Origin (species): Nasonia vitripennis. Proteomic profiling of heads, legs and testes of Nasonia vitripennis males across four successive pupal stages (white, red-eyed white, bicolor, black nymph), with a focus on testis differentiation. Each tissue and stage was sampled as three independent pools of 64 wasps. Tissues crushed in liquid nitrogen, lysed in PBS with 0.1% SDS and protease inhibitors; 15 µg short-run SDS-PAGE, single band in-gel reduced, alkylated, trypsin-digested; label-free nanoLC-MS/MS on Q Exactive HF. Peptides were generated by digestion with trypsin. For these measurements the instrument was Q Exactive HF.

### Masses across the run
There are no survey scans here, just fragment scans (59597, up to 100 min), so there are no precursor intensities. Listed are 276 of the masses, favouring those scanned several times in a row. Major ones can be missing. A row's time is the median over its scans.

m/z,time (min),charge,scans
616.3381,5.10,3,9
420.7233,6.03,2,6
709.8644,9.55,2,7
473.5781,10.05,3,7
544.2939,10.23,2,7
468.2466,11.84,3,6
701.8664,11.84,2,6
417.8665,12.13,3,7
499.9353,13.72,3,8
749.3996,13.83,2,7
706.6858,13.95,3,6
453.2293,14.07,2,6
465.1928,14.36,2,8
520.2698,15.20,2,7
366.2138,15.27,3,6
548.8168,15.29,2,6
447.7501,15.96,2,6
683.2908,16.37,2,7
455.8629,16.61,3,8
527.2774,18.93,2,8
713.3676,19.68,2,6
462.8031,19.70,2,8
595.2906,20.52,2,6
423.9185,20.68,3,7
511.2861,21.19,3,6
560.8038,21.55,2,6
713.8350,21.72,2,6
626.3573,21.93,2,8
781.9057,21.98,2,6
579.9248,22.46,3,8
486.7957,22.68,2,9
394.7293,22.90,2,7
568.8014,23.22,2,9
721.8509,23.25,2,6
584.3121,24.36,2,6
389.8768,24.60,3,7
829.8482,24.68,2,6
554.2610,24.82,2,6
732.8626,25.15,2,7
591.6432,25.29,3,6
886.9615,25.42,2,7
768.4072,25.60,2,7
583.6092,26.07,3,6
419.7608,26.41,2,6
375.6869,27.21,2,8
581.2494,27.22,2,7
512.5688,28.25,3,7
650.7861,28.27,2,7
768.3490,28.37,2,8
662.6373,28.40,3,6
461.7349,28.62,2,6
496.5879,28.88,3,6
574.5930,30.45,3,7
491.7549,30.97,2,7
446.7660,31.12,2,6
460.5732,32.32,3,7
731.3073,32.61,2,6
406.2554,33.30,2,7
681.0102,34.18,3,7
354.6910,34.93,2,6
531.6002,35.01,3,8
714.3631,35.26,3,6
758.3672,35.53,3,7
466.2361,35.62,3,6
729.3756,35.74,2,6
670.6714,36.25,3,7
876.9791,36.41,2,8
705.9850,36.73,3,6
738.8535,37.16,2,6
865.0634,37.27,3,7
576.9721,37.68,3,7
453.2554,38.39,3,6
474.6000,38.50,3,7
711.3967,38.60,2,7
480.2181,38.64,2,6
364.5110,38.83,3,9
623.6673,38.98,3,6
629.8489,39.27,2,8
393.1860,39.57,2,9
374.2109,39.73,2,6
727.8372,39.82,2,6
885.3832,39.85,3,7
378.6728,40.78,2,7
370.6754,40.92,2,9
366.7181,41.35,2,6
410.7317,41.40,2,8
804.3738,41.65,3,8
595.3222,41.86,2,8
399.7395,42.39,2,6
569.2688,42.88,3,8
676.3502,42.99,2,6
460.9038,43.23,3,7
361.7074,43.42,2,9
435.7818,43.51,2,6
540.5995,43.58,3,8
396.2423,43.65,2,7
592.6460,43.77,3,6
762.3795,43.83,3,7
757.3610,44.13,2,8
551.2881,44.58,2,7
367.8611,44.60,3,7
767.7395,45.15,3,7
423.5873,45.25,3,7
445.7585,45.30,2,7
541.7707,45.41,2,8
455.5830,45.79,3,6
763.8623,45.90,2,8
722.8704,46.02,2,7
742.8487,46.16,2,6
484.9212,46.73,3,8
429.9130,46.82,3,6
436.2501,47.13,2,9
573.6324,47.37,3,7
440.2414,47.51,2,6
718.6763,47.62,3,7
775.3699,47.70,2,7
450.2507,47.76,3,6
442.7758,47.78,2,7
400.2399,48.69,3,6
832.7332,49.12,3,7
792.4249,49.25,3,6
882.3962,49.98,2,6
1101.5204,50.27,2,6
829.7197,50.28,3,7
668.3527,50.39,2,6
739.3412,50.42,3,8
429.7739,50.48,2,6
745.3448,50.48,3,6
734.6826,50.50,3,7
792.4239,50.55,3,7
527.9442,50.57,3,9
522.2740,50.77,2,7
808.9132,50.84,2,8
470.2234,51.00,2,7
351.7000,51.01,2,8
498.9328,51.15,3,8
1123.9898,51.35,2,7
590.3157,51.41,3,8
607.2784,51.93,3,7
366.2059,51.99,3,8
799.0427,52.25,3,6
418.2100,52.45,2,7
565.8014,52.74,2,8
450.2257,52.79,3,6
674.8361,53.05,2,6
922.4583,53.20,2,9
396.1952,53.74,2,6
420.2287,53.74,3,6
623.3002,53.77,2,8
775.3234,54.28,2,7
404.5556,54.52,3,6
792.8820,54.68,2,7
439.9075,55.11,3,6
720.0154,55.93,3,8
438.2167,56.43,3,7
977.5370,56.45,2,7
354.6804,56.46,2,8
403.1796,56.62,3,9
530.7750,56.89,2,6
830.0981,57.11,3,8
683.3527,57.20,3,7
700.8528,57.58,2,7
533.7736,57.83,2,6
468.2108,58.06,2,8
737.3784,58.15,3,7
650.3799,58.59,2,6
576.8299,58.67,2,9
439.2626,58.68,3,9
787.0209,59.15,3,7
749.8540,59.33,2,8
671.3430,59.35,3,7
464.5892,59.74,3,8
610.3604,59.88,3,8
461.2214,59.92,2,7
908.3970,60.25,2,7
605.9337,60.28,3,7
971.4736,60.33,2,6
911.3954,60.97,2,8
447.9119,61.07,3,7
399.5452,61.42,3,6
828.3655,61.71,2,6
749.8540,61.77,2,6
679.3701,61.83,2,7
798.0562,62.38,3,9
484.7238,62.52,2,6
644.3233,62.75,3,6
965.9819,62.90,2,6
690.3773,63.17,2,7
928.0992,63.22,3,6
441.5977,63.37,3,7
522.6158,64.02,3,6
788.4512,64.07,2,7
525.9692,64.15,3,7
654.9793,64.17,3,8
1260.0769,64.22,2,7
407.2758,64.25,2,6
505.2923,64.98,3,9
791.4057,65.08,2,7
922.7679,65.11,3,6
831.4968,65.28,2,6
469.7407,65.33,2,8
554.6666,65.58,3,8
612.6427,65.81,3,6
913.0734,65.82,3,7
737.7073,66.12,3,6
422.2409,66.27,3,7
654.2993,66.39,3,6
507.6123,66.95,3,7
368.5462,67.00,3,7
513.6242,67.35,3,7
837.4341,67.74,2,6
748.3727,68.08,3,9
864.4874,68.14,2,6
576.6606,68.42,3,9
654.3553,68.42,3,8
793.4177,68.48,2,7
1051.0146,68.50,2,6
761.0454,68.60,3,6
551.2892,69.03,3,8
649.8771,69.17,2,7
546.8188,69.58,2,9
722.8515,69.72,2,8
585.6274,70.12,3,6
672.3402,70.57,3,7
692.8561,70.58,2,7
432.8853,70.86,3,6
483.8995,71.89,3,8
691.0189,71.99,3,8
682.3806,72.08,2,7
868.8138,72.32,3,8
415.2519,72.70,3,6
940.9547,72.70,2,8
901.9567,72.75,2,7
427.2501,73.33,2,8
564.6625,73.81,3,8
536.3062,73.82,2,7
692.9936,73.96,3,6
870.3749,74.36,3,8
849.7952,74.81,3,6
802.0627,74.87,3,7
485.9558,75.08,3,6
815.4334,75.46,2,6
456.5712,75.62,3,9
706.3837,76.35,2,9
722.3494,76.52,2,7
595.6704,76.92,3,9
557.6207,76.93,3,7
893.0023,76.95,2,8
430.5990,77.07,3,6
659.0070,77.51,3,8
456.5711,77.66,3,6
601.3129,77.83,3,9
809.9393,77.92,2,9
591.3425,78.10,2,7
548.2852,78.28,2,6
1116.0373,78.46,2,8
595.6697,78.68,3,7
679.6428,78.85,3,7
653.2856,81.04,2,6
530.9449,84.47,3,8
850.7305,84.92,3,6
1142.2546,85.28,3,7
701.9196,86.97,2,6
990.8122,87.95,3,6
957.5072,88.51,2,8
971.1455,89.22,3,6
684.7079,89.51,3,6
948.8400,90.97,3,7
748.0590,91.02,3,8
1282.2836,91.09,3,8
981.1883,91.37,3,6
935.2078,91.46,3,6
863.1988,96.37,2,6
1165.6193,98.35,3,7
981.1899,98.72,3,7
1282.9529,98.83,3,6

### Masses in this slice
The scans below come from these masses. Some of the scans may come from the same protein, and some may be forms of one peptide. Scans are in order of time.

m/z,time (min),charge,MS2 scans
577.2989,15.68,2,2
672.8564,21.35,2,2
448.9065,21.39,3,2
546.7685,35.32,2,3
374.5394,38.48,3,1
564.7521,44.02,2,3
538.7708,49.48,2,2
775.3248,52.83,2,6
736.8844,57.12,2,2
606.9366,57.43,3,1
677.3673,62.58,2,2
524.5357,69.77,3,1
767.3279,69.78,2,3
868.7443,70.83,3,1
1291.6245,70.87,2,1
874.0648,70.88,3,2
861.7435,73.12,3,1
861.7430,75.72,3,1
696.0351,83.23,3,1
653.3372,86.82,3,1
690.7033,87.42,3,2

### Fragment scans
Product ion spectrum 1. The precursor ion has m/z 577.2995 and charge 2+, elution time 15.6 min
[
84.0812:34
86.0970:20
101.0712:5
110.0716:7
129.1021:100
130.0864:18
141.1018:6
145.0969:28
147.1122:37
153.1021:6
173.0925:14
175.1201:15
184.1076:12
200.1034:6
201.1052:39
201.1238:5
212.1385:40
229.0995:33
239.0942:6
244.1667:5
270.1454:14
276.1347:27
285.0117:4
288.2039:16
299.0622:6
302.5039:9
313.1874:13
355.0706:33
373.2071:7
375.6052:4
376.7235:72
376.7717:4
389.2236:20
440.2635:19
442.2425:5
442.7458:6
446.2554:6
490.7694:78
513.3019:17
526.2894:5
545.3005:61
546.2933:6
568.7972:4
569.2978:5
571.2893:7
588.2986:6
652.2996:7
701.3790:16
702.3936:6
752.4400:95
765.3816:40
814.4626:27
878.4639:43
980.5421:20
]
Fragment assignments: 147.11 [y1], 652.30 [y5], 765.38 [y6], 276.13 [b2], 389.22 [b3], 878.46 [b7], 129.10 [y1-18], 130.09 [y1-17], 588.30 [y5-64], 212.14 [b2-64], 545.30 [parent-64^2], 568.80 [parent-17^2], 84.08 [imm. K-17], 86.10 [imm. L/I], 101.07 [imm. Q], 569.30 [parent-17^2+i]
Candidates, best first:
- M[Oxidation]KLLQM[Oxidation]TEK [secure, 99%]

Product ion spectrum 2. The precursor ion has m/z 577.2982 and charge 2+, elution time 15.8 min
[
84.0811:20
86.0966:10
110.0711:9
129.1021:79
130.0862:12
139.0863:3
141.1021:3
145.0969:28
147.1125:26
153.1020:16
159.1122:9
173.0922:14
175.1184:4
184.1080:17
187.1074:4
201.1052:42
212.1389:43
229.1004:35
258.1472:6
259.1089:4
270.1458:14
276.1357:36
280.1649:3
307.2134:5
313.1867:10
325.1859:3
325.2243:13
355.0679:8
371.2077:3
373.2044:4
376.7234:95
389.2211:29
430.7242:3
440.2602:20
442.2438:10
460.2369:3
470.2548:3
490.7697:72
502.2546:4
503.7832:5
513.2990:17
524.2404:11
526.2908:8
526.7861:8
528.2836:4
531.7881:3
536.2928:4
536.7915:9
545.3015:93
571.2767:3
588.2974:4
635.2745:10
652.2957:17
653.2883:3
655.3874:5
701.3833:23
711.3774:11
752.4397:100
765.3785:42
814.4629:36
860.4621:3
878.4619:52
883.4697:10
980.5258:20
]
Same precursor as scan 1 and at about the same time. Shared peaks include scan 1's b2, b3, y1, y5 and y6.
Fragment assignments: 147.11 [y1], 524.24 [y4], 652.30 [y5], 765.38 [y6], 503.78 [y8^2], 276.14 [b2], 389.22 [b3], 129.10 [y1-18], 130.09 [y1-17], 258.15 [y2-18], 460.24 [y4-64], 588.30 [y5-64], 635.27 [y5-17], 701.38 [y6-64], 814.46 [y7-64], 212.14 [b2-64], 259.11 [b2-17], 325.22 [b3-64], 371.21 [b3-18], 430.72 [b7-18^2], 545.30 [parent-64^2], 84.08 [imm. K-17], 86.10 [imm. L/I]
Candidates, best first:
- M[Oxidation]KLLQM[Oxidation]TEK [probable, 90%]

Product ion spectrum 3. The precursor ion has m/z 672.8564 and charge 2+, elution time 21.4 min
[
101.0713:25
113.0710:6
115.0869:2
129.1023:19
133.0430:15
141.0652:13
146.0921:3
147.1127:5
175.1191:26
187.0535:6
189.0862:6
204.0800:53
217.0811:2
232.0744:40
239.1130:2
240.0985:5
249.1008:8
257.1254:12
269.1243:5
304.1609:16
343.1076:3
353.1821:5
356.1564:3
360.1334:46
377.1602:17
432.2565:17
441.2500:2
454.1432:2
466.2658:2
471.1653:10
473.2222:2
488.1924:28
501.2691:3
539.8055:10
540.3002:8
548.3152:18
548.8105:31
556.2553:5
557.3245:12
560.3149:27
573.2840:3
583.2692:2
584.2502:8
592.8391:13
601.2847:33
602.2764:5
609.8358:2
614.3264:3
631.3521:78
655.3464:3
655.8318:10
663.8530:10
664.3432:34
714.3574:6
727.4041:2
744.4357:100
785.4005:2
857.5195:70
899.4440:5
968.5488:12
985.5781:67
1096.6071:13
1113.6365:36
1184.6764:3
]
Fragment assignments: 175.12 [y1], 304.16 [y2], 432.26 [y3], 560.31 [y4], 631.35 [y5], 744.44 [y6], 857.52 [y7], 985.58 [y8], 1113.64 [y9], 557.32 [y9^2], 1184.68 [y10], 592.84 [y10^2], 232.07 [b2], 360.13 [b3], 488.19 [b4], 714.36 [b6], 785.40 [b7], 614.33 [y5-17], 727.40 [y6-17], 968.55 [y8-17], 1096.61 [y9-17], 548.32 [y9-18^2], 548.81 [y9-17^2], 343.11 [b3-17], 471.17 [b4-17], 583.27 [b5-18], 584.25 [b5-17], 133.04 [a1], 204.08 [a2], 663.85 [parent-18^2], 664.34 [parent-17^2], 257.13 [internal QQ], 101.07 [imm. Q]
Candidates, best first:
- C[Carbamidomethyl]AQQLLAQKER [secure, 99%]

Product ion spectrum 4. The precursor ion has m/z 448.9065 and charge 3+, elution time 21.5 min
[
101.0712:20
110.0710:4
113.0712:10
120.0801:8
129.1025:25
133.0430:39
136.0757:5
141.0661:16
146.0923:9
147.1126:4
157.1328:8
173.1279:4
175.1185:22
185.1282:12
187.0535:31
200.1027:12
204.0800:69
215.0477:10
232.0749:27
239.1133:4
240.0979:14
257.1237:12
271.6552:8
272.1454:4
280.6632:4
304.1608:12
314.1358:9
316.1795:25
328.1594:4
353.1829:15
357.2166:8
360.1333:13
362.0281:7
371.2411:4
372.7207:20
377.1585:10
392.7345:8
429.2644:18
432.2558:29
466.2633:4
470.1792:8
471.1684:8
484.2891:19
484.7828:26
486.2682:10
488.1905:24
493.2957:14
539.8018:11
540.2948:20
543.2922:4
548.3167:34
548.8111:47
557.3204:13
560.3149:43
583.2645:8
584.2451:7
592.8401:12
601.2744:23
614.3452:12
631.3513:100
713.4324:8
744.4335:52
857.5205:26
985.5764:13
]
The same neutral mass as scan 3, at another charge and at about the same time. Shared peaks include that scan's y3, y4, y5, y6, y7, y8, y9^2 and y10^2.
Fragment assignments: 175.12 [y1], 304.16 [y2], 432.26 [y3], 560.31 [y4], 280.66 [y4^2], 631.35 [y5], 316.18 [y5^2], 744.43 [y6], 372.72 [y6^2], 857.52 [y7], 429.26 [y7^2], 985.58 [y8], 493.30 [y8^2], 557.32 [y9^2], 592.84 [y10^2], 232.07 [b2], 360.13 [b3], 488.19 [b4], 601.27 [b5], 543.29 [y4-17], 271.66 [y4-18^2], 272.15 [y4-17^2], 484.29 [y8-18^2], 484.78 [y8-17^2], 548.32 [y9-18^2], 548.81 [y9-17^2], 470.18 [b4-18], 471.17 [b4-17], 583.26 [b5-18], 584.25 [b5-17], 133.04 [a1], 204.08 [a2], 157.13 [internal LA-28], 185.13 [internal LA], 200.10 [internal AQ], 257.12 [internal QQ], 328.16 [internal AQQ], 101.07 [imm. Q]
Candidates, best first:
- C[Carbamidomethyl]AQQLLAQKER [secure, 99%]

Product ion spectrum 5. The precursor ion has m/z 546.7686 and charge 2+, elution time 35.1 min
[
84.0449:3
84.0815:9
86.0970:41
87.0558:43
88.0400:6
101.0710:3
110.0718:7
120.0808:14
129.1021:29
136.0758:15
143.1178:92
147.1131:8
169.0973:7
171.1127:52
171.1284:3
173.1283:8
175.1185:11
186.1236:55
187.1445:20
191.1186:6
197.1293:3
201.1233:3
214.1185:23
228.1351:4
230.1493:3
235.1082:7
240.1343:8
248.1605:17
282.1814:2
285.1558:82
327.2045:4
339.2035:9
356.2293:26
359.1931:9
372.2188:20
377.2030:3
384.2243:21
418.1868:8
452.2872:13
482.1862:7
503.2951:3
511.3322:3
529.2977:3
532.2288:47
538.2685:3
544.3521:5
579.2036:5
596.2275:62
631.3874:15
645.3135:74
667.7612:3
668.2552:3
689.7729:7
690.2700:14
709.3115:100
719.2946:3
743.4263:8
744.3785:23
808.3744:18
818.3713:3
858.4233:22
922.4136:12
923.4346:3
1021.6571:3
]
Fragment assignments: 175.12 [y1], 482.19 [y3], 596.23 [y4], 709.31 [y5], 808.37 [y6], 171.11 [b2], 285.16 [b3], 384.22 [b4], 418.19 [y3-64], 532.23 [y4-64], 579.20 [y4-17], 645.31 [y5-64], 744.38 [y6-64], 858.42 [y7-64], 143.12 [a2], 356.23 [a4], 186.12 [internal NV-28], 214.12 [internal NV], 228.14 [internal LN], 327.20 [internal LNV], 86.10 [imm. L/I], 87.06 [imm. N]
Candidates, best first:
- GLNVINC[Carbamidomethyl]M[Oxidation]R [secure, 99%]

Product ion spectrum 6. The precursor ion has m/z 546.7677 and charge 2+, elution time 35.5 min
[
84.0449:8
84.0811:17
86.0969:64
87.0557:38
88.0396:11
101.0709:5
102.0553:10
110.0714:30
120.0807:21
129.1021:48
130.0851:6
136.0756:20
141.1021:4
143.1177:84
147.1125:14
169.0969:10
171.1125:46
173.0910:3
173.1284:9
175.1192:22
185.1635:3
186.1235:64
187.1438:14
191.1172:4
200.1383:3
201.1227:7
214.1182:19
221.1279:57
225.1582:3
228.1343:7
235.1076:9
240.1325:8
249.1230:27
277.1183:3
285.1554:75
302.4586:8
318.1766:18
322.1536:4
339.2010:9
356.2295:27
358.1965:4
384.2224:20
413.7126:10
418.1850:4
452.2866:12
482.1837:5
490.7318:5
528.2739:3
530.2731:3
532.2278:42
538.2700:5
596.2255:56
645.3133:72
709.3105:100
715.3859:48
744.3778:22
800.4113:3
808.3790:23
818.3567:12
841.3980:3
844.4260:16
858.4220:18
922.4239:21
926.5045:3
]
Same precursor as scan 5 and at about the same time. The peaks in common include scan 5's b2, b3, b4, y1, y3, y4, y5 and y6.
Fragment assignments: 175.12 [y1], 322.15 [y2], 482.18 [y3], 596.23 [y4], 709.31 [y5], 808.38 [y6], 922.42 [y7], 171.11 [b2], 285.16 [b3], 384.22 [b4], 418.19 [y3-64], 532.23 [y4-64], 645.31 [y5-64], 744.38 [y6-64], 858.42 [y7-64], 143.12 [a2], 356.23 [a4], 86.10 [imm. L/I], 87.06 [imm. N]
Candidates, best first:
- GLNVINC[Carbamidomethyl]M[Oxidation]R [secure, 99%]

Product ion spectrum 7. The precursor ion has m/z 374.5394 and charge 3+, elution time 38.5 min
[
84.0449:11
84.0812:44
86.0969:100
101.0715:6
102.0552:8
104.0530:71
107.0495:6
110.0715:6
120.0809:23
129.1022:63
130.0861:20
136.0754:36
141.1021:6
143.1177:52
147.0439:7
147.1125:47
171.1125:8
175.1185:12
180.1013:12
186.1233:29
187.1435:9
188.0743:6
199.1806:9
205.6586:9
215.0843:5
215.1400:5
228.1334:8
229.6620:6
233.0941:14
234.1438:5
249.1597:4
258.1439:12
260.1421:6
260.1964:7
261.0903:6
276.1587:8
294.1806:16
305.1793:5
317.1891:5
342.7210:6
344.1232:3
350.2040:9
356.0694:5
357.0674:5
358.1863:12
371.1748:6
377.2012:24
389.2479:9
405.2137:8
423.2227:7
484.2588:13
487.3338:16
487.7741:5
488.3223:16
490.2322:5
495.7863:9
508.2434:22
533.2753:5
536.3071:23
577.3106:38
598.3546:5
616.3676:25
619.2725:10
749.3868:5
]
Fragment assignments: 147.11 [y1], 276.16 [y2], 377.20 [y3], 508.24 [y4], 749.39 [y6], 495.79 [y8^2], 260.14 [b2], 129.10 [y1-18], 130.09 [y1-17], 258.14 [y2-18], 180.10 [y3-18^2], 490.23 [y4-18], 619.27 [y5-17], 423.22 [y7-17^2], 84.04 [imm. E-18], 84.08 [imm. K-17], 86.10 [imm. L/I], 101.07 [imm. Q], 102.06 [imm. E], 104.05 [imm. M]
Candidates, best first:
- MKLLQMTEK [secure, 99%]

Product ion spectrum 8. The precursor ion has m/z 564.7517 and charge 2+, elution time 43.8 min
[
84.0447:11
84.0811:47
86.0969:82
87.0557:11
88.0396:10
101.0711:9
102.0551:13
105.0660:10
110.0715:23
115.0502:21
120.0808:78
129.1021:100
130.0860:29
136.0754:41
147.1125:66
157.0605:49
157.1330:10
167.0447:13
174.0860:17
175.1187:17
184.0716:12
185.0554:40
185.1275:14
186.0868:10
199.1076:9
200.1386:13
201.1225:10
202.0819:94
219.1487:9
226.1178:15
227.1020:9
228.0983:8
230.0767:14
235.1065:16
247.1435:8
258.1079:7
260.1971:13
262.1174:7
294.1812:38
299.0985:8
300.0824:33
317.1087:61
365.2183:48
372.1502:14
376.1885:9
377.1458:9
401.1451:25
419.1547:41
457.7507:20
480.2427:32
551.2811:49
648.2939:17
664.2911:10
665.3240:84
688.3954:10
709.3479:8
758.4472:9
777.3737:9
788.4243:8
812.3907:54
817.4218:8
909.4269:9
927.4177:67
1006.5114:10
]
Fragment assignments: 147.11 [y1], 294.18 [y2], 365.22 [y3], 480.24 [y4], 551.28 [y5], 665.32 [y6], 812.39 [y7], 927.42 [y8], 202.08 [b2], 317.11 [b3], 129.10 [y1-18], 130.09 [y1-17], 648.29 [y6-17], 184.07 [b2-18], 185.06 [b2-17], 299.10 [b3-18], 300.08 [b3-17], 174.09 [a2], 186.09 [internal NA], 230.08 [internal ND], 258.11 [internal ADA], 262.12 [internal FN], 372.15 [internal NADA], 377.15 [internal NDF], 84.08 [imm. K-17], 87.06 [imm. N], 88.04 [imm. D], 120.08 [imm. F]
Candidates, best first:
- SNDFNADAFK [secure, 99%]

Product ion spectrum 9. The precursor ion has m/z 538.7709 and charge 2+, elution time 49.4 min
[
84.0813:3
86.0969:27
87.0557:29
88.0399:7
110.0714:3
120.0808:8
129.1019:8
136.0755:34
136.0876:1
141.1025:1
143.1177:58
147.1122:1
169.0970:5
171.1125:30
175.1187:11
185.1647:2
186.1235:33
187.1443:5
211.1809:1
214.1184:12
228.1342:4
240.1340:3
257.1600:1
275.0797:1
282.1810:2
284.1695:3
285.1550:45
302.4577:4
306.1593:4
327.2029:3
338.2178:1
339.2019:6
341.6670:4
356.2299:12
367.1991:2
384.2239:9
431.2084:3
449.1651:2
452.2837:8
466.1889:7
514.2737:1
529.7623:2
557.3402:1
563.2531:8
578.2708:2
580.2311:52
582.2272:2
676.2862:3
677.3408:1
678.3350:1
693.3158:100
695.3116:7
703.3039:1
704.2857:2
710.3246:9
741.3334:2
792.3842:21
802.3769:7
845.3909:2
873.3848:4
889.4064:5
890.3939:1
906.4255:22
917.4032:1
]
Relative to scan 6, this peptide measures about 15.99 Da lighter. Shared peaks include that scan's b2, b3, b4 and y1. Shifted by that mass: scan 6's y2 to 306.16, y3 to 466.19, y4 to 580.23, y5 to 693.32, y6 to 792.38.
Fragment assignments: 175.12 [y1], 306.16 [y2], 466.19 [y3], 580.23 [y4], 693.32 [y5], 792.38 [y6], 906.43 [y7], 171.11 [b2], 285.16 [b3], 384.22 [b4], 449.17 [y3-17], 676.29 [y5-17], 889.41 [y7-17], 367.20 [b4-17], 143.12 [a2], 257.16 [a3], 356.23 [a4], 529.76 [parent-18^2], 186.12 [internal NV-28], 214.12 [internal NV], 228.13 [internal LN], 275.08 [internal NC[Carbamidomethyl]], 327.20 [internal LNV], 86.10 [imm. L/I], 87.06 [imm. N]
Candidates, best first:
- GLNVINC[Carbamidomethyl]MR [secure, 99%]
Probable second peptide in the scan: SFRGDFYYFM[Oxidation]HK/3 at m/z 538.58, with 147.11 [y1], 284.17 [y2], 431.21 [y3], 563.25 [b5], 578.27 [y4], 710.32 [b6], 741.33 [y5], 873.38 [b7]

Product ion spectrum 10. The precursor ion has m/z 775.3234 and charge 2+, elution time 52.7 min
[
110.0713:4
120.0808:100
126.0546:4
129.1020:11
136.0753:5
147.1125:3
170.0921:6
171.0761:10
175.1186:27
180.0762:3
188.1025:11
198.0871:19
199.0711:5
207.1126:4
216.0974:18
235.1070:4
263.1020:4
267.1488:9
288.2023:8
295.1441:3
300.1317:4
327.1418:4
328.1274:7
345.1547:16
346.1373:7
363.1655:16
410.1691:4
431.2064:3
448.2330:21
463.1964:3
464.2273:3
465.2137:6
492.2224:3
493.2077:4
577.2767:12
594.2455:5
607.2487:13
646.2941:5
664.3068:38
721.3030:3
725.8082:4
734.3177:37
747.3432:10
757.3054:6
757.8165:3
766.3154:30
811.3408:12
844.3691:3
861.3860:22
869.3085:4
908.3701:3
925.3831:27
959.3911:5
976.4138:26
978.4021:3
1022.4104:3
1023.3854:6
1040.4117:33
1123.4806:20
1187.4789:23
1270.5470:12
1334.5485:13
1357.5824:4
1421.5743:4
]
Fragment assignments: 175.12 [y1], 288.20 [y2], 448.23 [y3], 577.28 [y4], 664.31 [y5], 811.34 [y6], 925.38 [y7], 463.20 [y7^2], 1040.41 [y8], 1187.48 [y9], 594.25 [y9^2], 1334.55 [y10], 1421.57 [y11], 216.10 [b2], 363.17 [b3], 431.21 [y3-17], 646.29 [y5-18], 747.34 [y6-64], 861.39 [y7-64], 976.41 [y8-64], 1022.41 [y8-18], 1023.39 [y8-17], 1123.48 [y9-64], 1270.55 [y10-64], 1357.58 [y11-64], 198.09 [b2-18], 199.07 [b2-17], 345.15 [b3-18], 346.14 [b3-17], 492.22 [b4-18], 493.21 [b4-17], 607.25 [b5-18], 869.31 [b7-17], 188.10 [a2], 766.32 [parent-18^2], 207.11 [internal SF-28], 235.11 [internal SF], 263.10 [internal FD], 267.15 [internal FF-28], 295.14 [internal FF], 410.17 [internal FFD], 120.08 [imm. F]
Candidates, best first:
- QSFFDNM[Oxidation]SEC[Carbamidomethyl]IR [secure, 99%]

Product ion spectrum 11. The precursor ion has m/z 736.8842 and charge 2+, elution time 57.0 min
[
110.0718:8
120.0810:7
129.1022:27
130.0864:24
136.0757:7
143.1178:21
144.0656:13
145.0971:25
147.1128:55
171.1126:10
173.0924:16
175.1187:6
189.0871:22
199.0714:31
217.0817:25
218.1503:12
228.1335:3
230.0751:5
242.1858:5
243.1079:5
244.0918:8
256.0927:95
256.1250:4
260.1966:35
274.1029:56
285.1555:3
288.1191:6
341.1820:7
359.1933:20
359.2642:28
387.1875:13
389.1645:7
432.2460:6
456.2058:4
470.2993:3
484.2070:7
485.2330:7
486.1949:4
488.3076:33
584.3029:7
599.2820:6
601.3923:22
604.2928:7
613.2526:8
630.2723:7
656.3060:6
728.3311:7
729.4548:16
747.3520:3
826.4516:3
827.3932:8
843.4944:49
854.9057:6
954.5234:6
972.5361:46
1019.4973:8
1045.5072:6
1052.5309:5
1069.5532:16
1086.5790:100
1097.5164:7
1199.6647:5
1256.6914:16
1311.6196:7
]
Fragment assignments: 147.11 [y1], 260.20 [y2], 359.26 [y3], 488.31 [y4], 601.39 [y5], 729.45 [y6], 843.49 [y7], 972.54 [y8], 1086.58 [y9], 1199.66 [y10], 1256.69 [y11], 217.08 [b2], 274.10 [b3], 387.19 [b4], 630.27 [b6], 129.10 [y1-18], 130.09 [y1-17], 242.19 [y2-18], 470.30 [y4-18], 954.52 [y8-18], 1069.55 [y9-17], 199.07 [b2-18], 256.09 [b3-18], 484.21 [b5-17], 613.25 [b6-17], 189.09 [a2], 359.19 [a4], 143.12 [internal GL-28], 171.11 [internal GL], 228.13 [internal LN], 243.11 [internal NQ], 244.09 [internal NE], 285.16 [internal GLN], 485.23 [internal ENQI], 486.19 [internal NENQ]
Candidates, best first:
- DTGLNENQIEVIK [secure, 99%]
Probable second peptide in the scan: TADTILFHHEGGVDIGDVDAK/3 at m/z 737.36, with 173.09 [b2], 218.15 [y2], 288.12 [b3], 389.16 [b4], 432.25 [y4], 604.29 [y6], 1311.62 [y13]

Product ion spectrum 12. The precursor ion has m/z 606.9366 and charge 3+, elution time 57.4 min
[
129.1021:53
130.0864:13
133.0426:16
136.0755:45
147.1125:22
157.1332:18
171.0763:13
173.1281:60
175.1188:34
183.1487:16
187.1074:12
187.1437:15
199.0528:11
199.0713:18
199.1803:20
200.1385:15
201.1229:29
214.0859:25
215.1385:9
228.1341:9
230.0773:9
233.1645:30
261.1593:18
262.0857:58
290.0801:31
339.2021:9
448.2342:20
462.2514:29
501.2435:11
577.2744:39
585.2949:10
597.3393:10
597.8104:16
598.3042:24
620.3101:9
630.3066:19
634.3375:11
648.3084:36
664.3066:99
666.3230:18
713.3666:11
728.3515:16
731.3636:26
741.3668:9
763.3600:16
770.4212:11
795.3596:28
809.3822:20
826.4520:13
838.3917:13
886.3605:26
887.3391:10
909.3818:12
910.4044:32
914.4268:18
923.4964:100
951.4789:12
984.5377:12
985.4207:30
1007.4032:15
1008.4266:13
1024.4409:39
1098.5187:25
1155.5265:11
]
Relative to scan 10, the neutral mass is about 269.16 Da heavier. The peaks in common include that scan's y1, y3, y4 and y5.
Fragment assignments: 175.12 [y1], 448.23 [y3], 577.27 [y4], 664.31 [y5], 909.38 [y7], 501.24 [b4], 648.31 [b5], 910.40 [b7], 1024.44 [b8], 630.31 [b5-18], 620.31 [a5], 133.04 [imm. C(cam)]
Candidates, best first:
- ERQSFFDNMSEC[Carbamidomethyl]IR [secure, 99%]

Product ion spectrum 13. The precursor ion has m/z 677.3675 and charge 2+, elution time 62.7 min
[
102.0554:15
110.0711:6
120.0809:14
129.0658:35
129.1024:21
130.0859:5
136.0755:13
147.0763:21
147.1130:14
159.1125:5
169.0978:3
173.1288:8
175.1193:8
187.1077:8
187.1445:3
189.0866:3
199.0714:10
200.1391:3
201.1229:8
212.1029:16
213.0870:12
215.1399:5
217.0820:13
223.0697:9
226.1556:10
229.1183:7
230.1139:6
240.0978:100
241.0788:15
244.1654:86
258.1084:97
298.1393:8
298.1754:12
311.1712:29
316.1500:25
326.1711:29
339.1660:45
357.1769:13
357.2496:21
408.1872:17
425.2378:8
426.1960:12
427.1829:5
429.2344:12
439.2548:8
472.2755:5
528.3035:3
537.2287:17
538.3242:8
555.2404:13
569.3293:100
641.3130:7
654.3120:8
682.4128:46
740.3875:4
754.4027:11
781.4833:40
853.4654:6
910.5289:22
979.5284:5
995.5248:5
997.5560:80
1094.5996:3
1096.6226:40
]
Fragment assignments: 147.11 [y1], 244.17 [y2], 357.25 [y3], 472.28 [y4], 569.33 [y5], 682.41 [y6], 781.48 [y7], 910.53 [y8], 997.56 [y9], 1096.62 [y10], 258.11 [b2], 357.18 [b3], 129.10 [y1-18], 130.09 [y1-17], 226.16 [y2-18], 240.10 [b2-18], 241.08 [b2-17], 339.17 [b3-18], 426.20 [b4-18], 427.18 [b4-17], 555.24 [b5-18], 654.31 [b6-18], 102.06 [a1], 230.11 [a2], 159.11 [internal VS-28], 169.10 [internal VS-18], 187.11 [internal VS], 189.09 [internal SE-28], 199.07 [internal SE-18], 201.12 [internal EV-28], 213.09 [internal PD], 217.08 [internal SE], 229.12 [internal EV], 298.14 [internal VSE-18], 316.15 [internal VSE], 326.17 [internal LPD], 425.24 [internal VLPD], 429.23 [internal SEVL], 439.25 [internal EVLP]
Candidates, best first:
- EQVSEVLPDIPK [secure, 99%]

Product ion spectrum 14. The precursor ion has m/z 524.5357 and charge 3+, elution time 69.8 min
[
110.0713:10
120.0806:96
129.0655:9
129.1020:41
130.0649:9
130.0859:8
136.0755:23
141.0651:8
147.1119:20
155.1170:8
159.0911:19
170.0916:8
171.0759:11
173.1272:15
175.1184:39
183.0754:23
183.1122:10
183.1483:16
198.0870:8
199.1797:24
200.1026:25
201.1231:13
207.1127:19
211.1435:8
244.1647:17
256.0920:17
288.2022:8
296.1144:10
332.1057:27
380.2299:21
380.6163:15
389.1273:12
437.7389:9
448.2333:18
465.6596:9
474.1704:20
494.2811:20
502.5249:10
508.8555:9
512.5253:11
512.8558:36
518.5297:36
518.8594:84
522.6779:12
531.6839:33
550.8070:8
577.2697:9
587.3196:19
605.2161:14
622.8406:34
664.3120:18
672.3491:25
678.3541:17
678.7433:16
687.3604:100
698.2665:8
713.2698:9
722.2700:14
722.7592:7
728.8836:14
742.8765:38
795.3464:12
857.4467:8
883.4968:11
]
Compared with scan 10, the neutral mass is about 21.95 Da heavier. Recurring here: scan 10's y1, y2, y3, y4 and y5. Shifted by that mass, divided by the ion's charge: that scan's y9^2 to 605.22.
Fragment assignments: 175.12 [y1], 288.20 [y2], 448.23 [y3], 577.27 [y4], 664.31 [y5], 795.35 [y6], 531.68 [y8^2], 605.22 [y9^2], 678.74 [y10^2], 722.27 [y11^2], 522.68 [y8-18^2], 713.27 [y11-18^2], 198.09 [b2-18], 518.53 [parent-18^3], 518.86 [parent-17^3], 120.08 [imm. F]
Candidates, best first:
- QSFFDNMSEC[Carbamidomethyl]IR plus a calcium ion in place of two protons (+37.947 Da), site not determined [probable, 90%]

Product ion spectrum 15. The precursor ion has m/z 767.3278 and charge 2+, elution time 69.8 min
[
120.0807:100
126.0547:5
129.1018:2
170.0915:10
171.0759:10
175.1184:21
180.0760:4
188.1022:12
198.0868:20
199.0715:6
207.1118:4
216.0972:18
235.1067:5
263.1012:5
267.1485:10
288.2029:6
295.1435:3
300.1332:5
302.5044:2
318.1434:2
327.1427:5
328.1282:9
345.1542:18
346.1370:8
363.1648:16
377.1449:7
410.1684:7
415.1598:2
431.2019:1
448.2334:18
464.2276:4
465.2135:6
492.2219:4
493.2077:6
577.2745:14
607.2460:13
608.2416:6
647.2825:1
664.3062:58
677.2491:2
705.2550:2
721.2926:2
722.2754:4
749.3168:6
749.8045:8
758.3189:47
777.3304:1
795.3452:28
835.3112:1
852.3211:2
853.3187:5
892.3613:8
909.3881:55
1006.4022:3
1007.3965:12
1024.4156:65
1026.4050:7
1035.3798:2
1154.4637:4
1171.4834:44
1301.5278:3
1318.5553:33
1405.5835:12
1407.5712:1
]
Against scan 10, the neutral mass is about 15.99 Da lighter. The peaks in common include that scan's b2, b3, y1, y2, y3, y4 and y5. Moved by the same mass: scan 10's y6 to 795.35, y7 to 909.39, y8 to 1024.42, y9 to 1171.48, y10 to 1318.56.
Fragment assignments: 175.12 [y1], 288.20 [y2], 448.23 [y3], 577.27 [y4], 664.31 [y5], 795.35 [y6], 909.39 [y7], 1024.42 [y8], 1171.48 [y9], 1318.56 [y10], 1405.58 [y11], 216.10 [b2], 363.16 [b3], 431.20 [y3-17], 647.28 [y5-17], 777.33 [y6-18], 892.36 [y7-17], 1006.40 [y8-18], 1007.40 [y8-17], 1154.46 [y9-17], 1301.53 [y10-17], 198.09 [b2-18], 199.07 [b2-17], 345.15 [b3-18], 346.14 [b3-17], 492.22 [b4-18], 493.21 [b4-17], 607.25 [b5-18], 721.29 [b6-18], 722.28 [b6-17], 853.32 [b7-17], 188.10 [a2], 758.32 [parent-18^2], 207.11 [internal SF-28], 235.11 [internal SF], 263.10 [internal FD], 267.15 [internal FF-28], 295.14 [internal FF], 377.14 [internal FDN], 410.17 [internal FFD], 120.08 [imm. F]
Candidates, best first:
- QSFFDNMSEC[Carbamidomethyl]IR [secure, 99%]

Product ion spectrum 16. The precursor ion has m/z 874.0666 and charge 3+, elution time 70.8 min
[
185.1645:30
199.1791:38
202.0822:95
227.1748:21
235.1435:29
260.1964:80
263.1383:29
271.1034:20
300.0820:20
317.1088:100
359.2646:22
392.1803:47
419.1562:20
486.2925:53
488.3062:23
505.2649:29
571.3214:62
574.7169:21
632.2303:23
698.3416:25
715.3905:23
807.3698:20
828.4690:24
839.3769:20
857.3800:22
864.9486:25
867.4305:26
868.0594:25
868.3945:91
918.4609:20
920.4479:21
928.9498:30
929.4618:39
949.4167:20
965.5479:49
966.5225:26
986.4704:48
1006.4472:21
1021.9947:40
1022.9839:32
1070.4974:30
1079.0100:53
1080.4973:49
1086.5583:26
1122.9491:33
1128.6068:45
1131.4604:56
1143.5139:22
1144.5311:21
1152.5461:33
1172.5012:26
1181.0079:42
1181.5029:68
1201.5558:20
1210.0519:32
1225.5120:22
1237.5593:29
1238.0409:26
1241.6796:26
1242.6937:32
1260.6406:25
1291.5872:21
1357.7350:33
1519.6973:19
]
Against scan 11, this peptide measures about 1147.42 Da heavier. Recurring here: that scan's y2, y3, y4 and y9.
Fragment assignments: 260.20 [y2], 359.26 [y3], 488.31 [y4], 1086.56 [y9], 1357.74 [y12], 928.95 [y16^2], 986.47 [y17^2], 1021.99 [y18^2], 1079.01 [y19^2], 1152.55 [y20^2], 1210.05 [y21^2], 202.08 [b2], 317.11 [b3], 632.23 [b11^2], 1131.46 [b20^2], 1181.01 [b21^2], 1237.56 [b22^2], 920.45 [y16-17^2], 1070.50 [y19-17^2], 1201.56 [y21-17^2], 300.08 [b3-17], 1122.95 [b20-17^2], 1172.50 [b21-17^2], 868.06 [parent-18^3], 868.39 [parent-17^3], 1181.50 [b21^2+i]
Candidates, best first:
- SNDFNADAFKDTGLNENQIEVIK, carrying a calcium ion in place of two protons (+37.947 Da) at an undetermined site [probable, 90%]

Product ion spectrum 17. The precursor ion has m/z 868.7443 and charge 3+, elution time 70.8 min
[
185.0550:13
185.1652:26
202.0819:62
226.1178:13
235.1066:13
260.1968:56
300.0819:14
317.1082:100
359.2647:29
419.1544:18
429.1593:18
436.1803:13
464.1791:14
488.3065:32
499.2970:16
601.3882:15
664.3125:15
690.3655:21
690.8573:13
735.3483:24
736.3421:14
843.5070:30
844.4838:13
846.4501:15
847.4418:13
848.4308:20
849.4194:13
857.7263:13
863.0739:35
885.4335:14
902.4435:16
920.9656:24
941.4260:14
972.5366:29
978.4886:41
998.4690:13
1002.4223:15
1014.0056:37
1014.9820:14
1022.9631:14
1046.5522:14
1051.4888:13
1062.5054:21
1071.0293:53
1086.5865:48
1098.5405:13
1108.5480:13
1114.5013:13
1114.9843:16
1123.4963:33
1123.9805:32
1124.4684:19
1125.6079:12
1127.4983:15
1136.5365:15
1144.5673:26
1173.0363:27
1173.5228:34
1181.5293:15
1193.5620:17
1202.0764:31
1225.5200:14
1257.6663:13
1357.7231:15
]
Fragment assignments: none made
Candidates, best first: no confident match

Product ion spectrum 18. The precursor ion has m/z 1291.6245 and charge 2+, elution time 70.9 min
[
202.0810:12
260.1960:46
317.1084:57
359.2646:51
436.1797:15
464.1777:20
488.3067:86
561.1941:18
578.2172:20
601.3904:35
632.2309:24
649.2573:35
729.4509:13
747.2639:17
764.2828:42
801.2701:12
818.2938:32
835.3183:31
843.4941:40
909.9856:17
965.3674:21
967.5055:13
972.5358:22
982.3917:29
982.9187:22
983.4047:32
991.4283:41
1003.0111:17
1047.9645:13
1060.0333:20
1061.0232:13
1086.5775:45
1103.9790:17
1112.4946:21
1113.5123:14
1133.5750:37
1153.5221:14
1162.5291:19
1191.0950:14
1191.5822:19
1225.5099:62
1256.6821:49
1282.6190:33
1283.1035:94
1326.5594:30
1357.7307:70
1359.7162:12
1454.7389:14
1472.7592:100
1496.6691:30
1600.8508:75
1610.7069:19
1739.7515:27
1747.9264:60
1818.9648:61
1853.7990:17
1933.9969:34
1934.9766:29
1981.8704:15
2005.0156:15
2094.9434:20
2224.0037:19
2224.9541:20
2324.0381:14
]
Against scan 16, this peptide measures about 37.94 Da lighter. Shared peaks include scan 16's b2, b3, y2, y3, y4, y9 and y12. Moved by the same mass, divided by the ion's charge: that scan's b20^2 to 1112.49, y16^2 to 909.99, y17^2 to 967.51, y18^2 to 1003.01, y19^2 to 1060.03.
Fragment assignments: 260.20 [y2], 359.26 [y3], 488.31 [y4], 601.39 [y5], 729.45 [y6], 843.49 [y7], 972.54 [y8], 1086.58 [y9], 1256.68 [y11], 1357.73 [y12], 1472.76 [y13], 1600.85 [y14], 1747.93 [y15], 1818.96 [y16], 909.99 [y16^2], 1934.00 [y17], 967.51 [y17^2], 2005.02 [y18], 1003.01 [y18^2], 1060.03 [y19^2], 1133.58 [y20^2], 1191.10 [y21^2], 202.08 [b2], 317.11 [b3], 464.18 [b4], 578.22 [b5], 649.26 [b6], 764.28 [b7], 835.32 [b8], 982.39 [b9], 1225.51 [b11], 1326.56 [b12], 1496.67 [b14], 1610.71 [b15], 1739.75 [b16], 1853.80 [b17], 1981.87 [b18], 991.43 [b18^2], 2094.94 [b19], 1047.96 [b19^2], 2224.00 [b20], 1112.49 [b20^2], 1454.74 [y13-18], 561.19 [b5-17], 632.23 [b6-17], 747.26 [b7-17], 818.29 [b8-17], 965.37 [b9-17], 982.92 [b18-17^2], 1103.98 [b20-17^2], 1153.52 [b21-17^2], 436.18 [a4], 1282.62 [parent-18^2], 1283.10 [parent-17^2]
Candidates, best first:
- SNDFNADAFKDTGLNENQIEVIK [secure, 99%]

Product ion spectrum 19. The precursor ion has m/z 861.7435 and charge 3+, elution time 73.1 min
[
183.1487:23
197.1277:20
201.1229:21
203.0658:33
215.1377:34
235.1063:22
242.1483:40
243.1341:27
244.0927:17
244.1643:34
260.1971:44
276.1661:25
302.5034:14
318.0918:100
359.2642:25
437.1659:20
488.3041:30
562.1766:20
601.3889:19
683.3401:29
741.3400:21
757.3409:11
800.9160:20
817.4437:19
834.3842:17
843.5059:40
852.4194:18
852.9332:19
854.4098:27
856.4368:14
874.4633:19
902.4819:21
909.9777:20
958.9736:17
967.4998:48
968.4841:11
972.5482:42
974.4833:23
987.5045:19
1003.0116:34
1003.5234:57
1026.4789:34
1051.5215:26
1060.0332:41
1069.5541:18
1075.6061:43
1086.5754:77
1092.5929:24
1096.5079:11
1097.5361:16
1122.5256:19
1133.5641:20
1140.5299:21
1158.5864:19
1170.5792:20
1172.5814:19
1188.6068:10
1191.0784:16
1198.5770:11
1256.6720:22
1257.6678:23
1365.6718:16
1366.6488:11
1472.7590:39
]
Against scan 18, the neutral mass is about 0.97 Da heavier. The peaks in common include that scan's y11, y13, y16^2, y17^2, y18^2, y19^2, y20^2 and y21^2. Shifted by that mass: that scan's b3 to 318.09.
Fragment assignments: 260.20 [y2], 359.26 [y3], 488.30 [y4], 601.39 [y5], 972.55 [y8], 1086.58 [y9], 1256.67 [y11], 1472.76 [y13], 800.92 [y14^2], 874.46 [y15^2], 909.98 [y16^2], 967.50 [y17^2], 1003.01 [y18^2], 1060.03 [y19^2], 1133.56 [y20^2], 1191.08 [y21^2], 203.07 [b2], 318.09 [b3], 1069.55 [y9-17], 958.97 [y17-17^2], 1051.52 [y19-17^2], 562.18 [b5-17], 215.14 [internal IE-28], 242.15 [internal QI], 243.13 [internal IE], 244.09 [internal NE], 1257.67 [y11+i]
Candidates, best first:
- SN[Deamidated]DFNADAFKDTGLNENQIEVIK [probable, 95%]

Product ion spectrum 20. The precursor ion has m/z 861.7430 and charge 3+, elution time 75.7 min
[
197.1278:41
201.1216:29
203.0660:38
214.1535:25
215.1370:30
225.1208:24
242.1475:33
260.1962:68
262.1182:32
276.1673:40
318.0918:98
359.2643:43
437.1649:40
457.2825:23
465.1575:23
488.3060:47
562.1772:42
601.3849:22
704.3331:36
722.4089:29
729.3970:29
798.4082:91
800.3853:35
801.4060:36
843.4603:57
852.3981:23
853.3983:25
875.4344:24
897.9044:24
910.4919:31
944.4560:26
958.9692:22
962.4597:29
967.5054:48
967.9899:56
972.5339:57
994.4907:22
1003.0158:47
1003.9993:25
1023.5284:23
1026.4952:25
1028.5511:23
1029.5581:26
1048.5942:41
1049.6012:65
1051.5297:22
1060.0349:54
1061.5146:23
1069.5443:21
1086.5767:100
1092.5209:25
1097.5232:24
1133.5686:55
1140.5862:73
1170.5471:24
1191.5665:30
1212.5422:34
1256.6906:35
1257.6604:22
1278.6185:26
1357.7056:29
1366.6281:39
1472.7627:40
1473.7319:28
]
Same precursor as scan 19, but 3 min later. Shared peaks include scan 19's y8, y9, y11, y13, y17^2, y18^2, y19^2 and y20^2.
Fragment assignments: 260.20 [y2], 359.26 [y3], 488.31 [y4], 601.38 [y5], 972.53 [y8], 1086.58 [y9], 1256.69 [y11], 1472.76 [y13], 967.51 [y17^2], 1003.02 [y18^2], 1060.03 [y19^2], 1133.57 [y20^2], 203.07 [b2], 318.09 [b3], 465.16 [b4], 1069.54 [y9-17], 994.49 [y18-17^2], 1051.53 [y19-17^2], 562.18 [b5-17], 437.16 [a4]
Candidates, best first:
- SN[Deamidated]DFNADAFKDTGLNENQIEVIK [probable, 95%]

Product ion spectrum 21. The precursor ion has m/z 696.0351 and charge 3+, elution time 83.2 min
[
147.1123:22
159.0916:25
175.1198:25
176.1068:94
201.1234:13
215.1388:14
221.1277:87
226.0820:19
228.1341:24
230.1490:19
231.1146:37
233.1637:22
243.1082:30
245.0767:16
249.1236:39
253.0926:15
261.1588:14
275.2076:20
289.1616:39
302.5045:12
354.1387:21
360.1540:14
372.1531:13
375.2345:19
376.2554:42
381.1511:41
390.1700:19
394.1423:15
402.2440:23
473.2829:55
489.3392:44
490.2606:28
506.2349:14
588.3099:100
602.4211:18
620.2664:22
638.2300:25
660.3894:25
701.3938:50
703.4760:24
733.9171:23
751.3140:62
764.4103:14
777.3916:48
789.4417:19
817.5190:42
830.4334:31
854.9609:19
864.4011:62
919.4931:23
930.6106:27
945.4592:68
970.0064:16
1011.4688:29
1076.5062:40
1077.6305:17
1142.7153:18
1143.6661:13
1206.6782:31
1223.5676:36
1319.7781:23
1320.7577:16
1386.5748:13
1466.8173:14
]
Fragment assignments: 147.11 [y1], 275.21 [y2], 376.26 [y3], 489.34 [y4], 602.42 [y5], 703.48 [y6], 817.52 [y7], 930.61 [y8], 1077.63 [y9], 1206.68 [y10], 1319.78 [y11], 660.39 [y11^2], 1466.82 [y12], 733.92 [y12^2], 854.96 [y14^2], 919.49 [y15^2], 970.01 [y16^2], 249.12 [b2], 620.27 [b5], 789.44 [y13-17^2], 231.11 [b2-18], 360.15 [b3-18], 221.13 [a2], 354.14 [internal ENQ-18], 372.15 [internal ENQ], 390.17 [internal LEM[Oxidation]]
Candidates, best first:
- FTENQFLEM[Oxidation]LNTIITKK [secure, 99%]
Probable second peptide in the scan: DHQPC[Carbamidomethyl]IIFMDEIDAIGGR/3 at m/z 696.33, with 175.12 [y1], 253.09 [b2], 289.16 [y3], 381.15 [b3], 402.24 [y4], 473.28 [y5], 588.31 [y6], 638.23 [b5], 701.39 [y7], 751.31 [b6], 830.43 [y8], 864.40 [b7], 945.46 [y9], 1011.47 [b8], 1076.51 [y10], 1223.57 [y11], 1386.57 [b11]

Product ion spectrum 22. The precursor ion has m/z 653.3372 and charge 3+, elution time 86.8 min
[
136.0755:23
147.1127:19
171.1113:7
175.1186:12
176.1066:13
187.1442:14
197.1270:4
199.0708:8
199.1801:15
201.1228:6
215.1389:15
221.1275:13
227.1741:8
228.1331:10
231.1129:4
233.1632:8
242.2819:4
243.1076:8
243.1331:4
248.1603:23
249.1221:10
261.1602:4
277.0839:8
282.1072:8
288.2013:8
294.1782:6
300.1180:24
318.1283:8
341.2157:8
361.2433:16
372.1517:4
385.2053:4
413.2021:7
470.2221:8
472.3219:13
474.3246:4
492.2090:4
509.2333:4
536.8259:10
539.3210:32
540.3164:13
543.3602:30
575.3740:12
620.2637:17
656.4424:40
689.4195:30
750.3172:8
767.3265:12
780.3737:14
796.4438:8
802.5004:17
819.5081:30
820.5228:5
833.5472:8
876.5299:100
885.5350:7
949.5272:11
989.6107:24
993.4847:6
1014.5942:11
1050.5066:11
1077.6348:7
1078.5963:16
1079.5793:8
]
Compared with scan 21, this peptide measures about 128.09 Da lighter. Recurring here: that scan's b2, b5 and y1. Moved by the same mass: scan 21's y3 to 248.16 (y2 here), y4 to 361.24 (y3 here), y5 to 474.32 (y4 here), y6 to 575.37 (y5 here), y7 to 689.42 (y6 here).
Fragment assignments: 147.11 [y1], 248.16 [y2], 361.24 [y3], 474.32 [y4], 575.37 [y5], 689.42 [y6], 802.50 [y7], 949.53 [y8], 1078.60 [y9], 249.12 [b2], 492.21 [b4], 620.26 [b5], 767.33 [b6], 885.54 [y8-64], 231.11 [b2-18], 750.32 [b6-17], 221.13 [a2], 372.15 [internal ENQ]
Candidates, best first:
- FTENQFLEM[Oxidation]LNTIITK [secure, 99%]

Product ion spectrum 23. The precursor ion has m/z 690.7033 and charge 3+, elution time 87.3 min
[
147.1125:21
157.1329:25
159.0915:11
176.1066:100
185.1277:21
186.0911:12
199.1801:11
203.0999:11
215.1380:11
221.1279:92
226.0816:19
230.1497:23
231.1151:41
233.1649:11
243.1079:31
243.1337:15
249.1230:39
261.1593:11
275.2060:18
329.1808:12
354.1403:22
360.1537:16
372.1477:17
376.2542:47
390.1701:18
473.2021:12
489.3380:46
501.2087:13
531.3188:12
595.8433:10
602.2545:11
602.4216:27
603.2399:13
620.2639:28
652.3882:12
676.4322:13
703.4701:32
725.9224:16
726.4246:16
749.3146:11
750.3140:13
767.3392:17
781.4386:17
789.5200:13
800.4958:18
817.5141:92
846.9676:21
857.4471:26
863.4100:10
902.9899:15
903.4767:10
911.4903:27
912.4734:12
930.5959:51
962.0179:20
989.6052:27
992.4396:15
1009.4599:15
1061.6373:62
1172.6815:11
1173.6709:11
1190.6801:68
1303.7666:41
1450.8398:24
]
Relative to scan 21, this peptide measures about 16.00 Da lighter. The peaks in common include that scan's y1, y2, y3, y4, y5, y6, y7 and y8. Moved by the same mass, divided by the ion's charge: that scan's y9 to 1061.64, y10 to 1190.68, y11 to 1303.77, y11^2 to 652.39, y12 to 1450.84.
Fragment assignments: 147.11 [y1], 275.21 [y2], 376.25 [y3], 489.34 [y4], 602.42 [y5], 703.47 [y6], 817.51 [y7], 930.60 [y8], 1061.64 [y9], 531.32 [y9^2], 1190.68 [y10], 595.84 [y10^2], 1303.77 [y11], 652.39 [y11^2], 1450.84 [y12], 725.92 [y12^2], 846.97 [y14^2], 911.49 [y15^2], 962.02 [y16^2], 249.12 [b2], 620.26 [b5], 767.34 [b6], 1009.46 [b8], 781.44 [y13-17^2], 231.12 [b2-18], 360.15 [b3-18], 602.25 [b5-18], 603.24 [b5-17], 750.31 [b6-17], 992.44 [b8-17], 221.13 [a2], 215.14 [internal TI], 230.15 [internal TK], 233.16 [internal FL-28], 243.11 [internal NQ], 243.13 [internal LE], 261.16 [internal FL], 329.18 [internal LNT], 354.14 [internal ENQ-18], 372.15 [internal ENQ], 726.42 [y12^2+i]
Candidates, best first:
- FTENQFLEMLNTIITKK [secure, 99%]

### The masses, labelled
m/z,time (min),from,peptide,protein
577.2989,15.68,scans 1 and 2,M[Oxidation]KLLQM[Oxidation]TEK,Uncharacterized protein (A0A7M7Q3P4)
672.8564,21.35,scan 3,C[Carbamidomethyl]AQQLLAQKER,Uncharacterized protein (A0A7M7Q3P4)
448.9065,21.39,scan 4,C[Carbamidomethyl]AQQLLAQKER,Uncharacterized protein (A0A7M7Q3P4)
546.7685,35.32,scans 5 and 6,GLNVINC[Carbamidomethyl]M[Oxidation]R,Uncharacterized protein (A0A7M7Q3P4)
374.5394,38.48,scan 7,MKLLQMTEK,Uncharacterized protein (A0A7M7Q3P4)
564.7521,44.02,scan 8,SNDFNADAFK,Uncharacterized protein (A0A7M7Q3P4)
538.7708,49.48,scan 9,GLNVINC[Carbamidomethyl]MR,Uncharacterized protein (A0A7M7Q3P4)
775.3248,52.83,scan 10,QSFFDNM[Oxidation]SEC[Carbamidomethyl]IR,Uncharacterized protein (A0A7M7Q3P4)
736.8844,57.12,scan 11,DTGLNENQIEVIK,Uncharacterized protein (A0A7M7Q3P4)
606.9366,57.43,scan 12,ERQSFFDNMSEC[Carbamidomethyl]IR,Uncharacterized protein (A0A7M7Q3P4)
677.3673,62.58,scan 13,EQVSEVLPDIPK,Uncharacterized protein (A0A7M7Q3P4)
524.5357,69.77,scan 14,"QSFFDNMSEC[Carbamidomethyl]IR, carrying a calcium ion in place of two protons (+37.947 Da) at an undetermined site",Uncharacterized protein (A0A7M7Q3P4)
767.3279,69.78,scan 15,QSFFDNMSEC[Carbamidomethyl]IR,Uncharacterized protein (A0A7M7Q3P4)
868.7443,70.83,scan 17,unlabelled,-
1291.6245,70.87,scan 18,SNDFNADAFKDTGLNENQIEVIK,Uncharacterized protein (A0A7M7Q3P4)
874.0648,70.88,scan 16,SNDFNADAFKDTGLNENQIEVIK with a calcium ion in place of two protons (+37.947 Da); the site is not settled,Uncharacterized protein (A0A7M7Q3P4)
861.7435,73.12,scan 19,SN[Deamidated]DFNADAFKDTGLNENQIEVIK,Uncharacterized protein (A0A7M7Q3P4)
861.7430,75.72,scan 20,SN[Deamidated]DFNADAFKDTGLNENQIEVIK,Uncharacterized protein (A0A7M7Q3P4)
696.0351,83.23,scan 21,FTENQFLEM[Oxidation]LNTIITKK,Uncharacterized protein (A0A7M7Q3P4)
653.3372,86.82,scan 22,FTENQFLEM[Oxidation]LNTIITK,Uncharacterized protein (A0A7M7Q3P4)
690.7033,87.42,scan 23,FTENQFLEMLNTIITKK,Uncharacterized protein (A0A7M7Q3P4)

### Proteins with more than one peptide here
- Scans 1, 2, 3, 4, 5, 6, 7, 8, 9, 10, 11, 12, 13, 14, 15, 16, 18, 19, 20, 21, 22 and 23: 11 peptides of Uncharacterized protein (A0A7M7Q3P4). These scans cover residues 349-377, 382-436 and 534-542 of its 2013 residues.